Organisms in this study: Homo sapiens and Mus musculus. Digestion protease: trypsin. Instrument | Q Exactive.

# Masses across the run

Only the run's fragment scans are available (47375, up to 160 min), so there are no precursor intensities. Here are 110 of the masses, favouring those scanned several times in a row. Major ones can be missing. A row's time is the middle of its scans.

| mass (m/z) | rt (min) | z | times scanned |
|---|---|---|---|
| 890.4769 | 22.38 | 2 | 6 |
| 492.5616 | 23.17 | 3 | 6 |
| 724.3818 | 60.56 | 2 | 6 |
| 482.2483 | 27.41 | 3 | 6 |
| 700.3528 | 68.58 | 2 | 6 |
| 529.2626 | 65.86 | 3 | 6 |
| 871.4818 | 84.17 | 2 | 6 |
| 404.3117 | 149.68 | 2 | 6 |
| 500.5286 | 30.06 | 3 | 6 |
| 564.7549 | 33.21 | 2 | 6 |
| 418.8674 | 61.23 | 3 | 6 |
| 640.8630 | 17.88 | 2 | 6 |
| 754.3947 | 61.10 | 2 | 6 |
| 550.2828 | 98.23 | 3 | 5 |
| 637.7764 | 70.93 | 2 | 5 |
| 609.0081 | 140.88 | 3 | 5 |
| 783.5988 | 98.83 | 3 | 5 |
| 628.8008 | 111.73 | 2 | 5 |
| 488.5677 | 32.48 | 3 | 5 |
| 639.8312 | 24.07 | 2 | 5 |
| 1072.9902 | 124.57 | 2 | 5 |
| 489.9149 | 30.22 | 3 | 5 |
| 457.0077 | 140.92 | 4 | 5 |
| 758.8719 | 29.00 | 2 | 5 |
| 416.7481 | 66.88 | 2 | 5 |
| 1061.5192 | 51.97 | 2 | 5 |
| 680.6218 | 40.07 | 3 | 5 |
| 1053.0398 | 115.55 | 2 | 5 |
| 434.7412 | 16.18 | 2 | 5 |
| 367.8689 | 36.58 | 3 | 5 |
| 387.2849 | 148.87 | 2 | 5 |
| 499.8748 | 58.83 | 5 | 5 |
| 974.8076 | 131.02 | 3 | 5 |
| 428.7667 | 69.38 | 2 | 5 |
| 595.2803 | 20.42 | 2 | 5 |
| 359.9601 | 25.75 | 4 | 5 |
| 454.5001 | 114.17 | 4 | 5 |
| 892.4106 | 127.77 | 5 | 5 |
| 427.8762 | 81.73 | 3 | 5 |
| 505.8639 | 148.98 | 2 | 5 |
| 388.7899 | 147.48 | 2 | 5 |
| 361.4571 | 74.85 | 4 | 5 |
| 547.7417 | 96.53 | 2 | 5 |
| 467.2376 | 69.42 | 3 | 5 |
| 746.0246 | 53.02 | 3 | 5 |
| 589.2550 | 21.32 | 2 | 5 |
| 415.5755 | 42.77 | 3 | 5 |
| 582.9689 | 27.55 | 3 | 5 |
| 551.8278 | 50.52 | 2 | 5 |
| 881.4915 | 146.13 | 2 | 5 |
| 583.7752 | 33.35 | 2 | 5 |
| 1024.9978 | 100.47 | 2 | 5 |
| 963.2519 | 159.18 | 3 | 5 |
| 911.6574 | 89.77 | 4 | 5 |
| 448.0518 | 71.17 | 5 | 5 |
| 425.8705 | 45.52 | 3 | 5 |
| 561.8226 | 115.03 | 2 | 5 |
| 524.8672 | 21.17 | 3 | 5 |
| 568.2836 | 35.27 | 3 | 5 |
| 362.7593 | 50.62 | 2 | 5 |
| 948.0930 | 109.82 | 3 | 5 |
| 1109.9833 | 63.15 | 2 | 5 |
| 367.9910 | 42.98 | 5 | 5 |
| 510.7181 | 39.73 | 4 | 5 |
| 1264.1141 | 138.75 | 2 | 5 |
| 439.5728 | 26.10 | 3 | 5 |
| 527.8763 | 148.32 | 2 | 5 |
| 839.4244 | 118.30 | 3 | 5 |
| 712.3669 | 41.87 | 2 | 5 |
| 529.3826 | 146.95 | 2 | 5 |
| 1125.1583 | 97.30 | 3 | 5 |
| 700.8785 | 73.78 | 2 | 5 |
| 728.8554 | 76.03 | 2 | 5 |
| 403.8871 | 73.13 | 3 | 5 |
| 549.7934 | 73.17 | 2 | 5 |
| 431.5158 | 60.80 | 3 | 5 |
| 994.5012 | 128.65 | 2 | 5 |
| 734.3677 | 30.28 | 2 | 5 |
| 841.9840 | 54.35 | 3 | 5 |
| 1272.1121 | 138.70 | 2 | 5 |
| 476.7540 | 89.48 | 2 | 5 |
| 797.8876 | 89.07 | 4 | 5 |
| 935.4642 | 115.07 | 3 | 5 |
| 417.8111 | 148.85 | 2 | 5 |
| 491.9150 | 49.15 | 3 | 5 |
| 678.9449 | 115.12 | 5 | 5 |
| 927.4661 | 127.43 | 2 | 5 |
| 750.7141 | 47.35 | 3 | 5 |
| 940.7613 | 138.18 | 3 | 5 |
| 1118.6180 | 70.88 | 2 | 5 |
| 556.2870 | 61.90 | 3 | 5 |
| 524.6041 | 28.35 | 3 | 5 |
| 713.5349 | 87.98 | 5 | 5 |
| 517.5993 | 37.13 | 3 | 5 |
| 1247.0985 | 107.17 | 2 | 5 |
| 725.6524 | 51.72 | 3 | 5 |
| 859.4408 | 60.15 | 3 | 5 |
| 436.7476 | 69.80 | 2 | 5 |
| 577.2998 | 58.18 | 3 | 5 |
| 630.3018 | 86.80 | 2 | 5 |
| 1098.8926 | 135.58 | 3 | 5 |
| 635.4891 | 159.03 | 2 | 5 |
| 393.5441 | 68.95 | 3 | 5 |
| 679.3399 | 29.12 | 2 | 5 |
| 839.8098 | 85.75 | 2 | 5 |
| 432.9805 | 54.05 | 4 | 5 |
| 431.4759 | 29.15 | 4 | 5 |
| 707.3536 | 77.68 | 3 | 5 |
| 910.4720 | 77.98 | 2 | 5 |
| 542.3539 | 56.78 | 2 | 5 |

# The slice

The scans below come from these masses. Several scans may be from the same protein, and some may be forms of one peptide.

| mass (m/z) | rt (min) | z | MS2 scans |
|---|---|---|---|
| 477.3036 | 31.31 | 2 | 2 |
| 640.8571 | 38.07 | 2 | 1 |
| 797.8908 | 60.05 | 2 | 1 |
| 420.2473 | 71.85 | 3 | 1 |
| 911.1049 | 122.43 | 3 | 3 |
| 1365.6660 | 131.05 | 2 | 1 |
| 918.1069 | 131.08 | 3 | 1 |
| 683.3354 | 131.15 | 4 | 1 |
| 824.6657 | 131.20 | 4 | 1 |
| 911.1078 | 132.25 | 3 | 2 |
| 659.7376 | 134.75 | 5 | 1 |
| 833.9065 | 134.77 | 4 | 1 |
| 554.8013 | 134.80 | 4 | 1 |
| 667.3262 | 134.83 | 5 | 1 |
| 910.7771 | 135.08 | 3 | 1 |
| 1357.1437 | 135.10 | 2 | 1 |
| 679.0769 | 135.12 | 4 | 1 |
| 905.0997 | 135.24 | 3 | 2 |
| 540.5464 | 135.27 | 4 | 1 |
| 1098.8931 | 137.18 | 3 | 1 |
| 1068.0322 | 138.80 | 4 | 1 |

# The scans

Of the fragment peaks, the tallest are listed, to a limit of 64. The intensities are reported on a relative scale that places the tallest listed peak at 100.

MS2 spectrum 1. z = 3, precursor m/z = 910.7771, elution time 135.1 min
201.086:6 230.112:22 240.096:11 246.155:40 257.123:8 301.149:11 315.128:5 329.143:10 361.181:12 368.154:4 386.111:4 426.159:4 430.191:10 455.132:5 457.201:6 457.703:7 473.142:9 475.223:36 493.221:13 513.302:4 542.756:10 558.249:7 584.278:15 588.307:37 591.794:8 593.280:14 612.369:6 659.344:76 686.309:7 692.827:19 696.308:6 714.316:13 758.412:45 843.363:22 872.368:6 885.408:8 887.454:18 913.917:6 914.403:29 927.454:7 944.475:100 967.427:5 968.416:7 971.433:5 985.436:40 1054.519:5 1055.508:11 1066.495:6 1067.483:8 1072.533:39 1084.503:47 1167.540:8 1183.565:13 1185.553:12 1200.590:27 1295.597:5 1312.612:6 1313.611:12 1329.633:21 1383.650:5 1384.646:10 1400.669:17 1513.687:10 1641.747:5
Identified fragments: 246.16 is y2; 361.18 is y3; 475.22 is y4; 588.31 is y5; 659.34 is y6; 758.41 is y7; 887.45 is y8; 944.48 is y9; 1072.53 is y10; 1200.59 is y11; 1329.63 is y12; 1400.67 is y13; 927.45 is y9-NH3; 1054.52 is y10-H2O; 1055.51 is y10-NH3; 1183.57 is y11-NH3; 591.79 is y11-H2O++; 386.11 is b3-NH3; 473.14 is b4-NH3; 714.32 is b6-NH3; 843.36 is b7-NH3; 914.40 is b8-NH3; 457.70 is b8-NH3++; 985.44 is b9-NH3; 493.22 is b9-NH3++; 1084.50 is b10-NH3; 542.76 is b10-NH3++; 593.28 is b11-NH3++; 1313.61 is b12-NH3; 1383.65 is b13-H2O; 1384.65 is b13-NH3; 692.83 is b13-NH3++; 1513.69 is b14-NH3; 1641.75 is b15-NH3; 885.41 is b16-NH3++; 913.92 is b17-NH3++; 201.09 is internal-EA; 230.11 is internal-TQ; 257.12 is internal-QQ; 301.15 is internal-TQA; 315.13 is internal-QGE; 329.14 is internal-QAE; 430.19 is internal-TQAE; 457.20 is internal-QAEQ
Possible sequences:
1. QC(cam)NSKLEAAVTQAEQQGEVALNDAR | 0.70
2. something unlisted | 0.30

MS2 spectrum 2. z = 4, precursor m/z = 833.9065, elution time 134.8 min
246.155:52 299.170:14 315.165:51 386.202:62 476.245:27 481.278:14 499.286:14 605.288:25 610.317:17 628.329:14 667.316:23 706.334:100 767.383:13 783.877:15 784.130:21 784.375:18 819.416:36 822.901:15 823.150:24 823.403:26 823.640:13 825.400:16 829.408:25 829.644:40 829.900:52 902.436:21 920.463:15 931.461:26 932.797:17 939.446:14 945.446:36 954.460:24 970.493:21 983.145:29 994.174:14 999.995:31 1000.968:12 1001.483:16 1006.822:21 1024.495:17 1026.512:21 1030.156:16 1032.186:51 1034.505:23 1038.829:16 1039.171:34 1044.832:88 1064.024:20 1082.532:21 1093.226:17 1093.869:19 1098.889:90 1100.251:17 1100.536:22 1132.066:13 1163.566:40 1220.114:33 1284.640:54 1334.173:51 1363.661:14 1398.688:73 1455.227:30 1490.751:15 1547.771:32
Identified fragments: 246.16 is y2; 476.25 is y4; 605.29 is y5; 706.33 is y6; 819.42 is y7; 920.46 is y8; 1034.51 is y9; 1163.57 is y10; 1363.66 is y12; 931.46 is y16++; 1000.00 is y17++; 1064.02 is y18++; 1220.11 is y21++; 1284.64 is y22++; 1334.17 is y23++; 945.45 is y24+++; 983.15 is y25+++; 1006.82 is y26+++; 1044.83 is y27+++; 783.88 is y27++++; 315.17 is b3; 386.20 is b4; 499.29 is b5; 481.28 is b5-H2O; 829.41 is precursor-H2O++++; 829.64 is precursor-NH3++++; 299.17 is internal-NAL; 784.13 is y27++++ 13C; 784.38 is y27++++ 13C2; 829.90 is precursor-NH3++++ 13C
Possible sequences:
1. TVNALEVELQAQHNLRDSLENTLTETEAR with a calcium ion in place of two protons (+37.947 Da) (unlocalised) | 0.90

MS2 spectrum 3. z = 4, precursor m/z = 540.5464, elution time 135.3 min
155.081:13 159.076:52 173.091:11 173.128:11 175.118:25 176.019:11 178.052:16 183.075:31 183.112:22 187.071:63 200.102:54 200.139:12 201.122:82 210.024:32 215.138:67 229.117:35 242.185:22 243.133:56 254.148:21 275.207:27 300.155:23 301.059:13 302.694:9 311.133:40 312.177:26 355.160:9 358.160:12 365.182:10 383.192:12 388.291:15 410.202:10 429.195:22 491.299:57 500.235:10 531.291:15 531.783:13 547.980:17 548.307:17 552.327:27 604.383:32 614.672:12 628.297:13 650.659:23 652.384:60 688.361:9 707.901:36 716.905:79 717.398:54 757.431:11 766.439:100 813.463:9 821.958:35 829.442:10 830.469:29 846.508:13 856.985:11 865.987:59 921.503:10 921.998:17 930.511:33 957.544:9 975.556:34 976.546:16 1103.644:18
Identified fragments: 275.21 is y2; 388.29 is y3; 491.30 is y4; 604.38 is y5; 302.69 is y5++; 846.51 is y7; 975.56 is y8; 1103.64 is y9; 552.33 is y9++; 652.38 is y11++; 716.91 is y12++; 766.44 is y13++; 830.47 is y14++; 865.99 is y15++; 930.51 is y16++; 187.07 is b2; 300.16 is b3; 429.20 is b4; 500.24 is b5; 628.30 is b6; 957.54 is y8-H2O; 707.90 is y12-H2O++; 757.43 is y13-H2O++; 821.96 is y14-NH3++; 856.99 is y15-H2O++; 921.50 is y16-H2O++; 922.00 is y16-NH3++; 159.08 is a2; 173.13 is internal-SL-CO; 183.11 is internal-SL-H2O; 200.10 is internal-AQ; 201.12 is internal-SL; 215.14 is internal-LE-CO; 229.12 is internal-DL; 242.19 is internal-LK; 243.13 is internal-LE; 358.16 is internal-DLE
Possible sequences:
1. ADLEAQVESLKEELLCLKK | 0.99

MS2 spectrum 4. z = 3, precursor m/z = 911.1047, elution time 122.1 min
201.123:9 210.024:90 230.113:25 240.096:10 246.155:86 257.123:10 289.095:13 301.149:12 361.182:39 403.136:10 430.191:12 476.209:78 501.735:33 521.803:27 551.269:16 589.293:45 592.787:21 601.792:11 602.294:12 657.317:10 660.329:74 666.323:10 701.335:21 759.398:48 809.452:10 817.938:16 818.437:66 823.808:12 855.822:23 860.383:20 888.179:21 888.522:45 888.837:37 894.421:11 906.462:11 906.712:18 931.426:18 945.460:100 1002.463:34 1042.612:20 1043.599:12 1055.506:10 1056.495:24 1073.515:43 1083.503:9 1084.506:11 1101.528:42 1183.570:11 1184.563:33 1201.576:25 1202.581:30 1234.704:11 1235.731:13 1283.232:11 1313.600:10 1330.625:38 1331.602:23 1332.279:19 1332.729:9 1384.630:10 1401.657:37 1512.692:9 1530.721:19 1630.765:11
Identified fragments: 246.16 is y2; 361.18 is y3; 476.21 is y4; 589.29 is y5; 660.33 is y6; 759.40 is y7; 945.46 is y9; 1073.52 is y10; 1201.58 is y11; 1630.77 is y15; 289.10 is b2; 403.14 is b3; 860.38 is b7; 931.43 is b8; 1002.46 is b9; 501.74 is b9++; 1101.53 is b10; 551.27 is b10++; 1202.58 is b11; 601.79 is b11++; 1330.63 is b12; 1401.66 is b13; 701.34 is b13++; 1530.72 is b14; 1055.51 is y10-H2O; 1056.50 is y10-NH3; 1183.57 is y11-H2O; 1084.51 is b10-NH3; 1184.56 is b11-H2O; 592.79 is b11-H2O++; 1313.60 is b12-NH3; 657.32 is b12-NH3++; 1384.63 is b13-NH3; 1512.69 is b14-H2O; 201.12 is internal-VT; 230.11 is internal-TQ; 257.12 is internal-QQ; 301.15 is internal-TQA; 430.19 is internal-TQAE; 602.29 is b11++ 13C
Possible sequences:
1. C(cam)QNSKLEAAVTQAEQQGEVALN(deam)DAR | 0.99

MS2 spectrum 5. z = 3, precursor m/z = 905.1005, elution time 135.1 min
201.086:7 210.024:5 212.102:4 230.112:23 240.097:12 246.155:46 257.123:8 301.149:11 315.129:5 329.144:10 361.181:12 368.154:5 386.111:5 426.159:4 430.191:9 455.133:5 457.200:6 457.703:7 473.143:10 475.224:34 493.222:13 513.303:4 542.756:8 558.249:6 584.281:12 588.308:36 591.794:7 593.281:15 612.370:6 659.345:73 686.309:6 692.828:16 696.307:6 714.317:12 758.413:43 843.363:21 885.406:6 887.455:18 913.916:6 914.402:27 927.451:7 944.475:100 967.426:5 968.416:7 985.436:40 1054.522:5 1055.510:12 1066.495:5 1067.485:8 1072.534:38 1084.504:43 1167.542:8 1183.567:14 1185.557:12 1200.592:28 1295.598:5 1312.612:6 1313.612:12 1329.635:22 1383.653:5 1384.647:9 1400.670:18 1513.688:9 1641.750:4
Identified fragments: 246.16 is y2; 361.18 is y3; 475.22 is y4; 588.31 is y5; 659.35 is y6; 758.41 is y7; 887.46 is y8; 944.48 is y9; 1072.53 is y10; 1200.59 is y11; 1329.64 is y12; 1400.67 is y13; 386.11 is b3; 473.14 is b4; 714.32 is b6; 843.36 is b7; 914.40 is b8; 457.70 is b8++; 985.44 is b9; 493.22 is b9++; 1084.50 is b10; 542.76 is b10++; 1185.56 is b11; 593.28 is b11++; 1313.61 is b12; 1384.65 is b13; 692.83 is b13++; 1513.69 is b14; 1641.75 is b15; 885.41 is b16++; 913.92 is b17++; 927.45 is y9-NH3; 1054.52 is y10-H2O; 1055.51 is y10-NH3; 1183.57 is y11-NH3; 591.79 is y11-H2O++; 1312.61 is y12-NH3; 1383.65 is y13-NH3; 455.13 is b4-H2O; 696.31 is b6-H2O; 967.43 is b9-H2O; 968.42 is b9-NH3; 1066.50 is b10-H2O; 1067.49 is b10-NH3; 1167.54 is b11-H2O; 584.28 is b11-H2O++; 1295.60 is b12-H2O; 201.09 is internal-EA; 212.10 is internal-TQ-H2O; 230.11 is internal-TQ; 257.12 is internal-QQ; 301.15 is internal-TQA; 315.13 is internal-QGE; 329.14 is internal-QAE; 430.19 is internal-TQAE; 457.20 is internal-QAEQ
Possible sequences:
1. C(cam)QN(-nh3)SKLEAAVTQAEQQGEVALNDAR | 0.55
2. C(cam)Q(-nh3)NSKLEAAVTQAEQQGEVALNDAR | 0.20
3. something unlisted | 0.25
The fragments leave the site open.

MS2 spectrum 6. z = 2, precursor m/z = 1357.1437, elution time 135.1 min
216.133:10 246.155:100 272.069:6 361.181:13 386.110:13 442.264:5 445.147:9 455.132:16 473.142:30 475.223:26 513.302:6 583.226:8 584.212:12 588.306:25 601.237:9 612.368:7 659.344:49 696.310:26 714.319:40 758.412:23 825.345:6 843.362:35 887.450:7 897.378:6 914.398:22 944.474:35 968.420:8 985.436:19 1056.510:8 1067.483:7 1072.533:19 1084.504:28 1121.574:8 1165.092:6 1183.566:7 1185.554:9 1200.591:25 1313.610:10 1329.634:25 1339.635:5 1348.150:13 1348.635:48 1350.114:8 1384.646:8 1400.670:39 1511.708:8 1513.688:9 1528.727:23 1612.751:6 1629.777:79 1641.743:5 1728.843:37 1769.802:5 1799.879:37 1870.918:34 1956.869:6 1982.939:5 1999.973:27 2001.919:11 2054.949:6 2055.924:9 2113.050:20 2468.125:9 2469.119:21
Identified fragments: 246.16 is y2; 361.18 is y3; 475.22 is y4; 588.31 is y5; 659.34 is y6; 758.41 is y7; 887.45 is y8; 944.47 is y9; 1072.53 is y10; 1200.59 is y11; 1329.63 is y12; 1400.67 is y13; 1528.73 is y14; 1629.78 is y15; 1728.84 is y16; 1799.88 is y17; 1870.92 is y18; 1999.97 is y19; 2113.05 is y20; 272.07 is b2; 386.11 is b3; 473.14 is b4; 601.24 is b5; 714.32 is b6; 843.36 is b7; 914.40 is b8; 985.44 is b9; 1084.50 is b10; 1185.55 is b11; 1313.61 is b12; 1384.65 is b13; 1513.69 is b14; 1641.74 is b15; 1769.80 is b16; 2054.95 is b19; 2468.13 is b23; 1183.57 is y11-NH3; 1511.71 is y14-NH3; 1612.75 is y15-NH3; 1982.94 is y19-NH3; 455.13 is b4-H2O; 583.23 is b5-H2O; 584.21 is b5-NH3; 696.31 is b6-H2O; 825.35 is b7-H2O; 897.38 is b8-NH3; 1067.48 is b10-NH3; 445.15 is a4; 1056.51 is a10; 1348.64 is precursor-NH3++; 216.13 is internal-SK; 442.26 is internal-KLEA; 2469.12 is b23 13C
Possible sequences:
1. C(cam)Q(-nh3)NSKLEAAVTQAEQQGEVALNDAR | 0.40
2. C(cam)QN(-nh3)SKLEAAVTQAEQQGEVALNDAR | 0.35
3. something unlisted | 0.25
The fragments leave the site open.

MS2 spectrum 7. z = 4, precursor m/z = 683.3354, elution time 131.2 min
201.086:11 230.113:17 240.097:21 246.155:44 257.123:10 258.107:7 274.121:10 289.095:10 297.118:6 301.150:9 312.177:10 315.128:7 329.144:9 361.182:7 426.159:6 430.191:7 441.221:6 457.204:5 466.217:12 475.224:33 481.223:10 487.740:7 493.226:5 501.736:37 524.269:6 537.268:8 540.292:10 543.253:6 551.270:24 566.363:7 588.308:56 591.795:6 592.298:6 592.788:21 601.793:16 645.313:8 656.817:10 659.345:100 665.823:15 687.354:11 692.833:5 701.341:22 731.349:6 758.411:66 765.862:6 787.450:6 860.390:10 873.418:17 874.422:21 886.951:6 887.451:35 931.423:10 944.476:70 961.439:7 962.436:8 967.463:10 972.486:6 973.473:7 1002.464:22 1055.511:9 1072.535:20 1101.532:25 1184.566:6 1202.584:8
Relative to scan 4, this peptide measures about 0.98 Da lighter. Recurring here: scan 4's b9++, b10, b10++, b11, b11++, b13++, y2 and y3. Shifted by that mass: scan 4's y4 to 475.22, y5 to 588.31, y6 to 659.35, y7 to 758.41, y9 to 944.48.
Identified fragments: 246.16 is y2; 361.18 is y3; 475.22 is y4; 588.31 is y5; 659.35 is y6; 758.41 is y7; 887.45 is y8; 944.48 is y9; 1072.54 is y10; 289.10 is b2; 731.35 is b6; 860.39 is b7; 931.42 is b8; 466.22 is b8++; 1002.46 is b9; 501.74 is b9++; 1101.53 is b10; 551.27 is b10++; 1202.58 is b11; 601.79 is b11++; 665.82 is b12++; 701.34 is b13++; 765.86 is b14++; 1055.51 is y10-NH3; 591.80 is y11-H2O++; 493.23 is b9-NH3++; 1184.57 is b11-H2O; 592.79 is b11-H2O++; 656.82 is b12-H2O++; 692.83 is b13-NH3++; 201.09 is internal-EA; 230.11 is internal-TQ; 240.10 is internal-EQ-H2O; 257.12 is internal-QQ; 258.11 is internal-EQ; 297.12 is internal-QGE-H2O; 301.15 is internal-TQA; 315.13 is internal-QGE; 329.14 is internal-QAE; 430.19 is internal-TQAE; 457.20 is internal-QAEQ; 592.30 is y11-H2O++ 13C
Possible sequences:
1. C(cam)QNSKLEAAVTQAEQQGEVALNDAR | 0.99
Likely interfering peptide: LC(cam)C(cam)LRQELVDAFVEHR [z=3] - 274.12 is b2; 312.18 is y2; 441.22 is y3; 687.35 is y5; 873.42 is y7; 972.49 is y8

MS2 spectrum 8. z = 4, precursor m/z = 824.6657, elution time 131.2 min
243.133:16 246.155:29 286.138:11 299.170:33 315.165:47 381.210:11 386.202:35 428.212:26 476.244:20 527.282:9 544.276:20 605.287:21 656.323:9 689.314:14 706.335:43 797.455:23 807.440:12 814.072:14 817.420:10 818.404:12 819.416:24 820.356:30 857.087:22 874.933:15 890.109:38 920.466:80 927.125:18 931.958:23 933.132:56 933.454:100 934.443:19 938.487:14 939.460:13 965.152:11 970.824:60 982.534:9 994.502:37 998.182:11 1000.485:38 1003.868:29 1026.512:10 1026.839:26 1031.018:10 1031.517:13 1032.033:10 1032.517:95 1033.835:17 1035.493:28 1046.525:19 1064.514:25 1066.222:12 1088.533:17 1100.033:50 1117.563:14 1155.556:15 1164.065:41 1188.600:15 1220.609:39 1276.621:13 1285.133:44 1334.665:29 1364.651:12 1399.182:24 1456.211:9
Compared with scan 2, this peptide measures about 36.96 Da lighter. Shared peaks include scan 2's b3, b4, y2, y4, y5, y6, y7 and y8. Shifted by that mass, divided by the ion's charge: that scan's y24+++ to 933.13, y25+++ to 970.82, y26+++ to 994.50, y27+++ to 1032.52.
Identified fragments: 246.16 is y2; 476.24 is y4; 605.29 is y5; 706.34 is y6; 819.42 is y7; 920.47 is y8; 1035.49 is y9; 1364.65 is y12; 874.93 is y15++; 931.96 is y16++; 1000.49 is y17++; 1064.51 is y18++; 1100.03 is y19++; 1164.07 is y20++; 1220.61 is y21++; 814.07 is y21+++; 1285.13 is y22++; 857.09 is y22+++; 1334.67 is y23++; 890.11 is y23+++; 1399.18 is y24++; 933.13 is y24+++; 970.82 is y25+++; 994.50 is y26+++; 1032.52 is y27+++; 315.17 is b3; 386.20 is b4; 1188.60 is b21++; 689.31 is y6-NH3; 1155.56 is y20-NH3++; 1276.62 is y22-NH3++; 243.13 is internal-LE; 299.17 is internal-NAL; 428.21 is internal-NALE
Possible sequences:
1. TVNALEVELQAQHNLRDSLEN(deam)TLTETEAR | 0.99

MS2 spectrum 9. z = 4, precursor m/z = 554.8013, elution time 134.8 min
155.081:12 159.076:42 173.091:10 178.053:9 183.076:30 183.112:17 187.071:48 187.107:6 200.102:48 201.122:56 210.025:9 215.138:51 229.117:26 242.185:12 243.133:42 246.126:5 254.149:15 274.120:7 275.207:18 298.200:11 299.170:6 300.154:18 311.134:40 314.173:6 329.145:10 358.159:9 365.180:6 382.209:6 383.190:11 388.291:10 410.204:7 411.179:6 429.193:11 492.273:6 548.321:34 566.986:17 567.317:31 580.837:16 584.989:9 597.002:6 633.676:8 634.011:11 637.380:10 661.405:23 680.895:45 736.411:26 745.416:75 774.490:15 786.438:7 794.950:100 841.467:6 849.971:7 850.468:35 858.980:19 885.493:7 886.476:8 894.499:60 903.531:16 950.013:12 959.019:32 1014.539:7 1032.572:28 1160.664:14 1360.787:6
Compared with scan 3, this peptide measures about 57.02 Da heavier. The peaks in common include that scan's b2, b3, b4, y2 and y3. Moved by the same mass: that scan's y4 to 548.32, y5 to 661.41, y7 to 903.53, y8 to 1032.57, y9 to 1160.66.
Identified fragments: 275.21 is y2; 388.29 is y3; 548.32 is y4; 661.41 is y5; 774.49 is y6; 903.53 is y7; 1032.57 is y8; 1160.66 is y9; 580.84 is y9++; 637.38 is y10++; 1360.79 is y11; 680.90 is y11++; 745.42 is y12++; 794.95 is y13++; 858.98 is y14++; 894.50 is y15++; 959.02 is y16++; 187.07 is b2; 300.15 is b3; 429.19 is b4; 736.41 is y12-H2O++; 786.44 is y13-NH3++; 849.97 is y14-H2O++; 850.47 is y14-NH3++; 885.49 is y15-H2O++; 950.01 is y16-H2O++; 159.08 is a2; 183.11 is internal-SL-H2O; 200.10 is internal-AQ; 201.12 is internal-SL; 215.14 is internal-LE-CO; 229.12 is internal-DL; 242.19 is internal-LK; 243.13 is internal-LE; 246.13 is internal-LC(cam)-CO; 274.12 is internal-LC(cam); 299.17 is internal-AQV; 311.13 is internal-EAQ-H2O; 329.15 is internal-EAQ; 358.16 is internal-DLE
Possible sequences:
1. ADLEAQVESLKEELLC(cam)LKK | 0.99

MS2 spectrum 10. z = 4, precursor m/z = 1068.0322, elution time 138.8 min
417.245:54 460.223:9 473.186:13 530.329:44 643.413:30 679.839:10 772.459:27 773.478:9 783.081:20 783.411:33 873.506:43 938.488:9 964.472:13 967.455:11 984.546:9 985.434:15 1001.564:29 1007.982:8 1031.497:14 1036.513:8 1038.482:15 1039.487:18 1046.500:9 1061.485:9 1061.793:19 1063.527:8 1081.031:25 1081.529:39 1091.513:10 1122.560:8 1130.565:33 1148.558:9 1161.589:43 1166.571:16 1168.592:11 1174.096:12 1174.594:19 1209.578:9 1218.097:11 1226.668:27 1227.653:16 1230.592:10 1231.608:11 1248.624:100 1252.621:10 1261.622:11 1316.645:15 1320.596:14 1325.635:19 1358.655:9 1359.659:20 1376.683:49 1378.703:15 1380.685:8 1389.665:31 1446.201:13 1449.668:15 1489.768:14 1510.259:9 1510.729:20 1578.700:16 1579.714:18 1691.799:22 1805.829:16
Identified fragments: 417.25 is y3; 530.33 is y4; 643.41 is y5; 772.46 is y6; 873.51 is y7; 1001.56 is y8; 1161.59 is y9; 1248.62 is y10; 1376.68 is y11; 1489.77 is y12; 473.19 is b4; 1091.51 is b8; 1449.67 is b11; 1578.70 is b12; 1691.80 is b13; 1805.83 is b14; 967.46 is b15++; 1031.50 is b16++; 1081.03 is b17++; 1130.57 is b18++; 1174.10 is b19++; 1325.64 is b22++; 1389.67 is b23++; 1446.20 is b24++; 964.47 is b24+++; 984.55 is y8-NH3; 1358.66 is y11-H2O; 1359.66 is y11-NH3; 679.84 is y11-H2O++; 1316.65 is b22-H2O++; 1081.53 is b17++ 13C; 1174.59 is b19++ 13C; 1579.71 is b12 13C
Possible sequences:
1. DVEEWYIRQTEELNKQVVSSSEQLQSC(cam)QTEIIELR picked at isotope +2 | 0.99

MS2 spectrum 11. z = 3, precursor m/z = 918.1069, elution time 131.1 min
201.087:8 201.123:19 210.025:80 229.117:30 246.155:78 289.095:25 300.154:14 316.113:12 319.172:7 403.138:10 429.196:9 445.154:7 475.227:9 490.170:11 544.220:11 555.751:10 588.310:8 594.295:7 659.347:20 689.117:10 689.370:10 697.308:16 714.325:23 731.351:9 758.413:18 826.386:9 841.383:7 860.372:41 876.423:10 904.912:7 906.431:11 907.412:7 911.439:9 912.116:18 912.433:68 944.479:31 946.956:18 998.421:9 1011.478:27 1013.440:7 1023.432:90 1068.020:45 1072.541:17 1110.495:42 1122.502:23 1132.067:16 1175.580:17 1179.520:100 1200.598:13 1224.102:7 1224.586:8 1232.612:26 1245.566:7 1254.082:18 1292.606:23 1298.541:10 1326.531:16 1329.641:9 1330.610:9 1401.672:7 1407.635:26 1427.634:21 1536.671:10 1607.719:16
Compared with scan 7, the neutral mass is about 21.99 Da heavier. Shared peaks include scan 7's b6, y2, y4, y5, y6, y7, y9 and y10.
Identified fragments: 246.16 is y2; 475.23 is y4; 588.31 is y5; 659.35 is y6; 758.41 is y7; 944.48 is y9; 1072.54 is y10; 1200.60 is y11; 826.39 is y15++; 911.44 is y17++; 946.96 is y18++; 1011.48 is y19++; 1068.02 is y20++; 1132.07 is y21++; 1175.58 is y22++; 1232.61 is y23++; 289.10 is b2; 403.14 is b3; 490.17 is b4; 731.35 is b6; 1401.67 is b13; 904.91 is b16++; 1254.08 is b23++; 1224.10 is y23-NH3++; 714.33 is b6-NH3; 1245.57 is b23-NH3++; 912.43 is precursor-NH3+++; 201.09 is internal-EA; 201.12 is internal-VT; 229.12 is internal-EV; 300.15 is internal-EVA
Possible sequences:
1. C(cam)QNSKLEAAVTQAEQQGEVALNDAR with a sodium ion in place of a proton (+21.982 Da) (unlocalised) | 0.90

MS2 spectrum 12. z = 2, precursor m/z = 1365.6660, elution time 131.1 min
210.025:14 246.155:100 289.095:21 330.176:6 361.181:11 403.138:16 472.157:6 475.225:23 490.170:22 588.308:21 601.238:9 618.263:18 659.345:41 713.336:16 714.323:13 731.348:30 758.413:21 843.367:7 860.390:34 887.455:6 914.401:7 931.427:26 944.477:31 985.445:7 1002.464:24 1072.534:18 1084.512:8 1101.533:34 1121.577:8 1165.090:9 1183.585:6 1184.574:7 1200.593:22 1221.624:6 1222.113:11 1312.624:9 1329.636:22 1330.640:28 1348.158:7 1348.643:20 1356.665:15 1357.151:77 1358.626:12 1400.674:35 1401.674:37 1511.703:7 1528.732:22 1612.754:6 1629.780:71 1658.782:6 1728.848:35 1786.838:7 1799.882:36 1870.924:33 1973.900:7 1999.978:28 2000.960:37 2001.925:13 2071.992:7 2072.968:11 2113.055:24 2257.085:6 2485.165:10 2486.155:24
The same neutral mass as scan 7, at another charge and at about the same time. Shared peaks include that scan's y3, y4, y5, y6, y7, y8, y9 and y10.
Identified fragments: 246.16 is y2; 361.18 is y3; 475.23 is y4; 588.31 is y5; 659.35 is y6; 758.41 is y7; 887.46 is y8; 944.48 is y9; 1072.53 is y10; 1200.59 is y11; 1329.64 is y12; 1400.67 is y13; 1528.73 is y14; 1629.78 is y15; 1728.85 is y16; 1799.88 is y17; 1870.92 is y18; 1999.98 is y19; 2113.06 is y20; 289.10 is b2; 403.14 is b3; 490.17 is b4; 618.26 is b5; 731.35 is b6; 860.39 is b7; 931.43 is b8; 1002.46 is b9; 1101.53 is b10; 1330.64 is b12; 1401.67 is b13; 1658.78 is b15; 1786.84 is b16; 2485.17 is b23; 1511.70 is y14-NH3; 1612.75 is y15-NH3; 472.16 is b4-H2O; 601.24 is b5-NH3; 713.34 is b6-H2O; 714.32 is b6-NH3; 843.37 is b7-NH3; 914.40 is b8-NH3; 985.45 is b9-NH3; 1084.51 is b10-NH3; 1184.57 is b11-H2O; 1312.62 is b12-H2O; 1357.15 is precursor-NH3++; 330.18 is internal-NSK; 2486.16 is b23 13C
Possible sequences:
1. C(cam)QNSKLEAAVTQAEQQGEVALNDAR | 0.99

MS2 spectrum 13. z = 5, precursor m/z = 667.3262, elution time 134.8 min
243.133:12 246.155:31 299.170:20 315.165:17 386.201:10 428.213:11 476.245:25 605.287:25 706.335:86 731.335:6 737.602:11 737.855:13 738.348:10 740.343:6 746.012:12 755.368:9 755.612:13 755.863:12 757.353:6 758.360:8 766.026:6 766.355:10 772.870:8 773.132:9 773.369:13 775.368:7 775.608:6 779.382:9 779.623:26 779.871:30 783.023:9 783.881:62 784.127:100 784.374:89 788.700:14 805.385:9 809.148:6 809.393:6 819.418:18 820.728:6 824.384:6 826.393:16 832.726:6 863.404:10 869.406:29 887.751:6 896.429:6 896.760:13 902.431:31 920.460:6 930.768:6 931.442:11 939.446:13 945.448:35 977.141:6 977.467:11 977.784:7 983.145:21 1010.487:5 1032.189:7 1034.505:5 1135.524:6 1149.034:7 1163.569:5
Identified fragments: none
Possible sequences: none found

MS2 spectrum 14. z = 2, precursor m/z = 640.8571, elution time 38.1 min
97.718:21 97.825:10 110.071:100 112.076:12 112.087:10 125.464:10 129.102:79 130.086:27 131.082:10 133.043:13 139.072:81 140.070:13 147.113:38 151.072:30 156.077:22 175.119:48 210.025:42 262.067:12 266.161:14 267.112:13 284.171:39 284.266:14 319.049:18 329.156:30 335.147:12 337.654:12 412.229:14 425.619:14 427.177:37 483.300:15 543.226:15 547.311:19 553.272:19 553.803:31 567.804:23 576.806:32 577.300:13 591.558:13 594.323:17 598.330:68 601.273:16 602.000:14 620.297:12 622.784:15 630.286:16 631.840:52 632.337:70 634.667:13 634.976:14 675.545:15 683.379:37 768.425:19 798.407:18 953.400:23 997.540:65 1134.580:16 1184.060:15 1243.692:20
Identified fragments: 147.11 is y1; 284.17 is y2; 412.23 is y3; 683.38 is y6; 798.41 is y7; 483.30 is b4; 598.33 is b5; 997.54 is b9; 567.80 is b10++; 129.10 is y1-H2O; 130.09 is y1-NH3; 266.16 is y2-H2O; 632.34 is precursor-NH3++; 110.07 is imm(H); 112.09 is imm(R-NH3)
Possible sequences:
1. VRNIN(deam)GITQHK | 0.99
From: Serrate RNA effector molecule homolog (SRRT, Q9BXP5, Homo sapiens)

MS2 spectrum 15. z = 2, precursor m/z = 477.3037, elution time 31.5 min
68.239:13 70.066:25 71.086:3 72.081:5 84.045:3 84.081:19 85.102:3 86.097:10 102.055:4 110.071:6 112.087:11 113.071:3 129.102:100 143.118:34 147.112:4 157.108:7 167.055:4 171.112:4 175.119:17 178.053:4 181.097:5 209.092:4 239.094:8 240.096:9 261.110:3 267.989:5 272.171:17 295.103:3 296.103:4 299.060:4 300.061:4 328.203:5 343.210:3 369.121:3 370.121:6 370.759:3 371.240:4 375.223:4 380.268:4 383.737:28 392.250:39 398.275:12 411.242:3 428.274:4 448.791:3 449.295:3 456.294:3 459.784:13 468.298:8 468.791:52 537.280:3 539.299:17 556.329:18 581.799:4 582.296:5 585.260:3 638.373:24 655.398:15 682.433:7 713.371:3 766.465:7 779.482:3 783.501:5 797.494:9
Identified fragments: 175.12 is y1; 272.17 is y2; 428.27 is y3; 556.33 is y4; 655.40 is y5; 328.20 is y5++; 392.25 is y6++; 448.79 is y7++; 171.11 is b2; 398.28 is b4; 682.43 is b6; 779.48 is b7; 157.11 is y1-H2O; 411.24 is y3-NH3; 539.30 is y4-NH3; 638.37 is y5-NH3; 766.47 is y6-NH3; 383.74 is y6-NH3++; 380.27 is b4-H2O; 143.12 is a2; 468.30 is precursor-H2O++; 468.79 is precursor-NH3++; 70.07 is imm(P); 72.08 is imm(V); 84.05 is imm(Q-NH3); 84.08 is imm(K-NH3); 86.10 is imm(L/I); 112.09 is imm(R-NH3); 449.30 is y7++ 13C
Possible sequences:
1. GIKVQRPR | 0.99
From: Peptidyl-prolyl cis-trans isomerase G (PPIG, Q13427, Homo sapiens)

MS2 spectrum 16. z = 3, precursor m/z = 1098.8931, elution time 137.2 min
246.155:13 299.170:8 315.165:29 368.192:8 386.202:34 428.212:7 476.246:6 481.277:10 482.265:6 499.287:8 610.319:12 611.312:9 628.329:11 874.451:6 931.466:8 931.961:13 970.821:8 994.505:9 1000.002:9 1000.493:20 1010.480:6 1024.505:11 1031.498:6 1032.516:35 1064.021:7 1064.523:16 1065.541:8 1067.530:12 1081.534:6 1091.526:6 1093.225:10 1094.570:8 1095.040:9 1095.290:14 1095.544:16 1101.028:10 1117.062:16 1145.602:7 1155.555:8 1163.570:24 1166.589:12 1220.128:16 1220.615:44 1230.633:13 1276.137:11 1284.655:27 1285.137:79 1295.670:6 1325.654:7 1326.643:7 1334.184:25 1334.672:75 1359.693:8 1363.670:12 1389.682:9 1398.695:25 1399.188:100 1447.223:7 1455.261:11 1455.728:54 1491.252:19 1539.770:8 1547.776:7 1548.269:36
Against scan 8, this peptide measures about 0.98 Da lighter. Shared peaks include scan 8's b3, b4, y2 and y4. Moved by the same mass, divided by the ion's charge: scan 8's y12 to 1363.67, y15++ to 874.45, y16++ to 931.47, y17++ to 1000.00, y18++ to 1064.02.
Identified fragments: 246.16 is y2; 476.25 is y4; 1163.57 is y10; 1363.67 is y12; 874.45 is y15++; 931.47 is y16++; 1000.00 is y17++; 1064.02 is y18++; 1220.13 is y21++; 1284.66 is y22++; 1334.18 is y23++; 1398.70 is y24++; 1455.26 is y25++; 315.17 is b3; 386.20 is b4; 499.29 is b5; 628.33 is b6; 1547.78 is b14; 1276.14 is y22-NH3++; 1325.65 is y23-NH3++; 1389.68 is y24-H2O++; 368.19 is b4-H2O; 481.28 is b5-H2O; 482.27 is b5-NH3; 610.32 is b6-H2O; 611.31 is b6-NH3; 1093.23 is precursor-NH3+++; 299.17 is internal-NAL; 428.21 is internal-NALE; 931.96 is y16++ 13C; 1064.52 is y18++ 13C
Possible sequences:
1. TVNALEVELQAQHNLRDSLENTLTETEAR | 0.99

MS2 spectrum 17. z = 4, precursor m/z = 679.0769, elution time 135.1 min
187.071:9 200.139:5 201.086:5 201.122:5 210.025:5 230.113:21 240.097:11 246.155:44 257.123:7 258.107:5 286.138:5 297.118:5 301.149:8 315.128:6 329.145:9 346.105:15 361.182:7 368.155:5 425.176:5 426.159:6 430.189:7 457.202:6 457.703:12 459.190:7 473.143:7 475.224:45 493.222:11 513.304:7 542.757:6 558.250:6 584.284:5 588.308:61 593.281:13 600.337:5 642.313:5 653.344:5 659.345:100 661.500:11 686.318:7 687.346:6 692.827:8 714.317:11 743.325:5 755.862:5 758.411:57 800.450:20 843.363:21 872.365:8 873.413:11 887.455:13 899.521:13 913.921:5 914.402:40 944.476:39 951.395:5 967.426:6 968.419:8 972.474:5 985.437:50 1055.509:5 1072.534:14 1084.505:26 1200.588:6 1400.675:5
Against scan 7, the neutral mass is about 17.03 Da lighter. Shared peaks include scan 7's y3, y4, y5, y6, y7, y8, y9 and y10. Moved by the same mass, divided by the ion's charge: scan 7's b6 to 714.32, b7 to 843.36, b8 to 914.40, b8++ to 457.70, b9 to 985.44.
Identified fragments: 246.16 is y2; 361.18 is y3; 475.22 is y4; 588.31 is y5; 659.35 is y6; 758.41 is y7; 887.46 is y8; 944.48 is y9; 1072.53 is y10; 1200.59 is y11; 1400.68 is y13; 473.14 is b4; 714.32 is b6; 843.36 is b7; 914.40 is b8; 457.70 is b8++; 985.44 is b9; 493.22 is b9++; 1084.51 is b10; 542.76 is b10++; 593.28 is b11++; 692.83 is b13++; 913.92 is b17++; 642.31 is y6-NH3; 1055.51 is y10-NH3; 755.86 is y14-H2O++; 967.43 is b9-H2O; 968.42 is b9-NH3; 187.07 is internal-GE; 201.09 is internal-EA; 201.12 is internal-VT; 230.11 is internal-TQ; 240.10 is internal-EQ-H2O; 257.12 is internal-QQ; 258.11 is internal-EQ; 286.14 is internal-GEV; 297.12 is internal-QGE-H2O; 301.15 is internal-TQA; 315.13 is internal-QGE; 329.15 is internal-QAE; 430.19 is internal-TQAE; 457.20 is internal-QAEQ
Possible sequences:
1. C(cam)QN(-nh3)SKLEAAVTQAEQQGEVALNDAR | 0.55
2. C(cam)Q(-nh3)NSKLEAAVTQAEQQGEVALNDAR | 0.20
3. something unlisted | 0.25
The fragments leave the site open.

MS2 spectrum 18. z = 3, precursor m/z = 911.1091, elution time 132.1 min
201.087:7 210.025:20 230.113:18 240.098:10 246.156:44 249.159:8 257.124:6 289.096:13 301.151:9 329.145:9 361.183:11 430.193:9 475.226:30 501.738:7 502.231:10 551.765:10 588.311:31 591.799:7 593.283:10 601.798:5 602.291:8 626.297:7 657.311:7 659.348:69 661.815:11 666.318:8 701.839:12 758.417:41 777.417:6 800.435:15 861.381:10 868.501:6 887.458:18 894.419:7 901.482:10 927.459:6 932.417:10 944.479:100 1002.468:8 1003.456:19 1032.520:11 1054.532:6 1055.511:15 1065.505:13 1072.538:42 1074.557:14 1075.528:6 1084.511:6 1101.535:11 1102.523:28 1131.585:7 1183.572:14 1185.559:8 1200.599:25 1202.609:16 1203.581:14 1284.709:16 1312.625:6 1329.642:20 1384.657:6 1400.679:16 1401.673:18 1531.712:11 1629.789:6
Same precursor as scan 4, but 10 min later. A modification may sit on another residue here, which would move the fragments between the two sites. The peaks in common include scan 4's b2, y2 and y3.
Identified fragments: 246.16 is y2; 361.18 is y3; 475.23 is y4; 588.31 is y5; 659.35 is y6; 758.42 is y7; 887.46 is y8; 944.48 is y9; 1072.54 is y10; 1200.60 is y11; 1329.64 is y12; 1400.68 is y13; 1629.79 is y15; 289.10 is b2; 861.38 is b7; 932.42 is b8; 1003.46 is b9; 502.23 is b9++; 1102.52 is b10; 551.77 is b10++; 1203.58 is b11; 602.29 is b11++; 666.32 is b12++; 701.84 is b13++; 1531.71 is b14; 894.42 is b16++; 927.46 is y9-NH3; 1054.53 is y10-H2O; 1055.51 is y10-NH3; 1183.57 is y11-NH3; 591.80 is y11-H2O++; 1312.63 is y12-NH3; 1084.51 is b10-H2O; 1185.56 is b11-H2O; 593.28 is b11-H2O++; 657.31 is b12-H2O++; 1384.66 is b13-H2O; 201.09 is internal-EA; 230.11 is internal-TQ; 257.12 is internal-QQ; 301.15 is internal-TQA; 329.15 is internal-QAE; 430.19 is internal-TQAE; 1401.67 is y13 13C
Possible sequences:
1. C(cam)QN(deam)SKLEAAVTQAEQQGEVALNDAR | 0.85
2. something unlisted | 0.15

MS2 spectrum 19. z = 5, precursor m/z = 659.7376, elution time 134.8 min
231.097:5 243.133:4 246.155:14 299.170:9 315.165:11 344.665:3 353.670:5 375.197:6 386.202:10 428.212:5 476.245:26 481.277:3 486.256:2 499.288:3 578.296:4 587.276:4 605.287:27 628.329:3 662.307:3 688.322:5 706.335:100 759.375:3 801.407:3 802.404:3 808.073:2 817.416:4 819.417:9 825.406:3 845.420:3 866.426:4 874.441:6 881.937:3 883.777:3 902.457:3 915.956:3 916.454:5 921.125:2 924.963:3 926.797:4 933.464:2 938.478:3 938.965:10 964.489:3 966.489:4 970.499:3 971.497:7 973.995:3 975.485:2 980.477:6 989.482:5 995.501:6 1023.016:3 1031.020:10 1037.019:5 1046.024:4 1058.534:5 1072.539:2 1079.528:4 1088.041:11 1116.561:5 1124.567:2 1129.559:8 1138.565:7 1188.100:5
Same neutral mass as scan 16, in a different charge state, but 2 min earlier. Recurring here: scan 16's b3, b4, b5, b6, y2, y4 and y15++.
Identified fragments: 246.16 is y2; 375.20 is y3; 476.25 is y4; 605.29 is y5; 706.34 is y6; 353.67 is y6++; 819.42 is y7; 874.44 is y15++; 315.17 is b3; 386.20 is b4; 499.29 is b5; 628.33 is b6; 966.49 is b17++; 1188.10 is b21++; 587.28 is y5-H2O; 688.32 is y6-H2O; 344.67 is y6-H2O++; 801.41 is y7-H2O; 902.46 is y8-H2O; 481.28 is b5-H2O; 231.10 is internal-TE; 243.13 is internal-LE; 299.17 is internal-NAL; 428.21 is internal-NALE
Possible sequences:
1. TVNALEVELQAQHNLRDSLENTLTETEAR | 0.90

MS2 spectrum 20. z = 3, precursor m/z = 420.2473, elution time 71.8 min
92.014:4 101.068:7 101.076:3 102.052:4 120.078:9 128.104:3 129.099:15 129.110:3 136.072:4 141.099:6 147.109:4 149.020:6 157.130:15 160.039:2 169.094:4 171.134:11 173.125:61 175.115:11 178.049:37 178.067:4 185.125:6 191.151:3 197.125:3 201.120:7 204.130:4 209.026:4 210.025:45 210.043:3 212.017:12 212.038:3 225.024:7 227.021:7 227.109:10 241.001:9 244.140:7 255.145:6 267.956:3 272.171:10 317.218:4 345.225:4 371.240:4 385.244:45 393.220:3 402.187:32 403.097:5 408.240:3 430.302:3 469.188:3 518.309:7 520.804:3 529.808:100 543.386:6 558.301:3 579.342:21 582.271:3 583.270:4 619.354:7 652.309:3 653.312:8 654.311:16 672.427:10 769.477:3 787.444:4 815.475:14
Identified fragments: 272.17 is y2; 371.24 is y3; 518.31 is y4; 619.35 is y5; 815.48 is y7; 408.24 is y7++; 529.81 is y9++; 579.34 is y10++; 255.15 is y2-NH3; 520.80 is y9-H2O++
Possible sequences:
1. TVSRPVTFVPR | 0.99

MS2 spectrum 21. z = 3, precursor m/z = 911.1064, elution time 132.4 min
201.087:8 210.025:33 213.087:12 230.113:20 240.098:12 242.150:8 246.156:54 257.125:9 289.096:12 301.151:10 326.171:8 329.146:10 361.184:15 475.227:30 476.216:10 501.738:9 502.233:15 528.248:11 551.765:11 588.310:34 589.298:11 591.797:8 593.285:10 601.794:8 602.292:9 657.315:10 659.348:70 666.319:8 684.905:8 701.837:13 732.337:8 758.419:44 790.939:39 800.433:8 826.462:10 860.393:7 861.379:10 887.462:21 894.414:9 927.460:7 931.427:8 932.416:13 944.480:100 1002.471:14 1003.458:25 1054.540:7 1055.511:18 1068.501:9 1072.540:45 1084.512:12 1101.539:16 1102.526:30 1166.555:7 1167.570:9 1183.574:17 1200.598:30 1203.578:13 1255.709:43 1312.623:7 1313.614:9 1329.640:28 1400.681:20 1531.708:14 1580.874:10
Same precursor as scan 4, but 10 min later. A modification may sit on another residue here, which would move the fragments between the two sites. Shared peaks include scan 4's b2, y2 and y3.
Identified fragments: 246.16 is y2; 361.18 is y3; 475.23 is y4; 588.31 is y5; 659.35 is y6; 758.42 is y7; 887.46 is y8; 944.48 is y9; 1072.54 is y10; 1200.60 is y11; 1329.64 is y12; 1400.68 is y13; 289.10 is b2; 732.34 is b6; 861.38 is b7; 932.42 is b8; 1003.46 is b9; 502.23 is b9++; 1102.53 is b10; 551.77 is b10++; 1203.58 is b11; 602.29 is b11++; 666.32 is b12++; 701.84 is b13++; 1531.71 is b14; 894.41 is b16++; 927.46 is y9-NH3; 1054.54 is y10-H2O; 1055.51 is y10-NH3; 1183.57 is y11-NH3; 591.80 is y11-H2O++; 1312.62 is y12-NH3; 1084.51 is b10-H2O; 593.29 is b11-H2O++; 1313.61 is b12-H2O; 657.32 is b12-H2O++; 201.09 is internal-EA; 230.11 is internal-TQ; 242.15 is internal-AAV; 257.13 is internal-QQ; 301.15 is internal-TQA; 329.15 is internal-QAE
Possible sequences:
1. C(cam)QN(deam)SKLEAAVTQAEQQGEVALNDAR | 0.95

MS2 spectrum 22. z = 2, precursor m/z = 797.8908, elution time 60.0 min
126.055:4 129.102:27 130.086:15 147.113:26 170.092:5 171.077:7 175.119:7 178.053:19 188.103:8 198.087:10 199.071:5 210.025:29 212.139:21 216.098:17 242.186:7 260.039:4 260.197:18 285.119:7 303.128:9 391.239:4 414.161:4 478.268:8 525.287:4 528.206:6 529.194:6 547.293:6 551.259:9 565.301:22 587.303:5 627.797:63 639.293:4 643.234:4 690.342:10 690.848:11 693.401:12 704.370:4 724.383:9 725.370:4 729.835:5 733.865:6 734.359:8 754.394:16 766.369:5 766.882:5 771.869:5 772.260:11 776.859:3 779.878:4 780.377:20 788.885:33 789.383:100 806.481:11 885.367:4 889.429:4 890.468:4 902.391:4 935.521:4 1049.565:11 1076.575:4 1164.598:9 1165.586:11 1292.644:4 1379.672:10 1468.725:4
Identified fragments: 147.11 is y1; 260.20 is y2; 391.24 is y3; 478.27 is y4; 565.30 is y5; 693.40 is y6; 806.48 is y7; 935.52 is y8; 1049.57 is y9; 525.29 is y9++; 1164.60 is y10; 1292.64 is y11; 1379.67 is y12; 690.34 is y12++; 733.87 is y13++; 216.10 is b2; 303.13 is b3; 902.39 is b8; 129.10 is y1-H2O; 130.09 is y1-NH3; 242.19 is y2-H2O; 547.29 is y5-H2O; 198.09 is b2-H2O; 199.07 is b2-NH3; 285.12 is b3-H2O; 414.16 is b4-NH3; 528.21 is b5-H2O; 529.19 is b5-NH3; 643.23 is b6-NH3; 772.26 is b7-NH3; 885.37 is b8-NH3; 188.10 is a2; 788.89 is precursor-H2O++; 789.38 is precursor-NH3++; 690.85 is y12++ 13C
Possible sequences:
1. QSSQDNELKSSMLK | 0.99
From: Peptidyl-prolyl cis-trans isomerase G (PPIG, Q13427, Homo sapiens)

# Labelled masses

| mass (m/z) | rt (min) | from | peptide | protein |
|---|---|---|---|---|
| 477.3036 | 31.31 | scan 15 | GIKVQRPR | PPIG |
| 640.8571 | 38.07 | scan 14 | VRNIN(deam)GITQHK | SRRT |
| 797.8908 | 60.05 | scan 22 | QSSQDNELKSSMLK | PPIG |
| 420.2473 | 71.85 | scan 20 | TVSRPVTFVPR | - |
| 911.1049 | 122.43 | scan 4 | C(cam)QNSKLEAAVTQAEQQGEVALN(deam)DAR | - |
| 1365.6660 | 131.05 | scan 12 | C(cam)QNSKLEAAVTQAEQQGEVALNDAR | - |
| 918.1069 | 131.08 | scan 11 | C(cam)QNSKLEAAVTQAEQQGEVALNDAR with a sodium ion in place of a proton (+21.982 Da); the site is not settled | - |
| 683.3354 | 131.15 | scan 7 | C(cam)QNSKLEAAVTQAEQQGEVALNDAR | - |
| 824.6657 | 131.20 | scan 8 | TVNALEVELQAQHNLRDSLEN(deam)TLTETEAR | - |
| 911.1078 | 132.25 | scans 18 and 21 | C(cam)QN(deam)SKLEAAVTQAEQQGEVALNDAR | - |
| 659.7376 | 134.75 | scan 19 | TVNALEVELQAQHNLRDSLENTLTETEAR | - |
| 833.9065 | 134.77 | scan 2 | TVNALEVELQAQHNLRDSLENTLTETEAR with a calcium ion in place of two protons (+37.947 Da) (unlocalised) | - |
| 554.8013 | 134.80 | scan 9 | ADLEAQVESLKEELLC(cam)LKK | - |
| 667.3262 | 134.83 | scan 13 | unlabelled | - |
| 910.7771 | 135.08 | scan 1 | QC(cam)NSKLEAAVTQAEQQGEVALNDAR (uncertain) | - |
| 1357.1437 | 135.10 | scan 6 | C(cam)Q(-nh3)NSKLEAAVTQAEQQGEVALNDAR (only a guess) | - |
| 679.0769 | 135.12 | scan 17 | C(cam)QN(-nh3)SKLEAAVTQAEQQGEVALNDAR (uncertain) | - |
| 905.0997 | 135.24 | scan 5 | C(cam)QN(-nh3)SKLEAAVTQAEQQGEVALNDAR (uncertain) | - |
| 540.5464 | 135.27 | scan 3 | ADLEAQVESLKEELLCLKK | - |
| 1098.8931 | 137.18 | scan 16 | TVNALEVELQAQHNLRDSLENTLTETEAR | - |
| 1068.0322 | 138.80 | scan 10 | DVEEWYIRQTEELNKQVVSSSEQLQSC(cam)QTEIIELR picked at isotope +2 | - |

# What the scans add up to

- Scans 15 and 22: 2 peptides of Peptidyl-prolyl cis-trans isomerase G (PPIG, Q13427, Homo sapiens). These scans cover residues 2-9 and 694-707 of its 754 residues.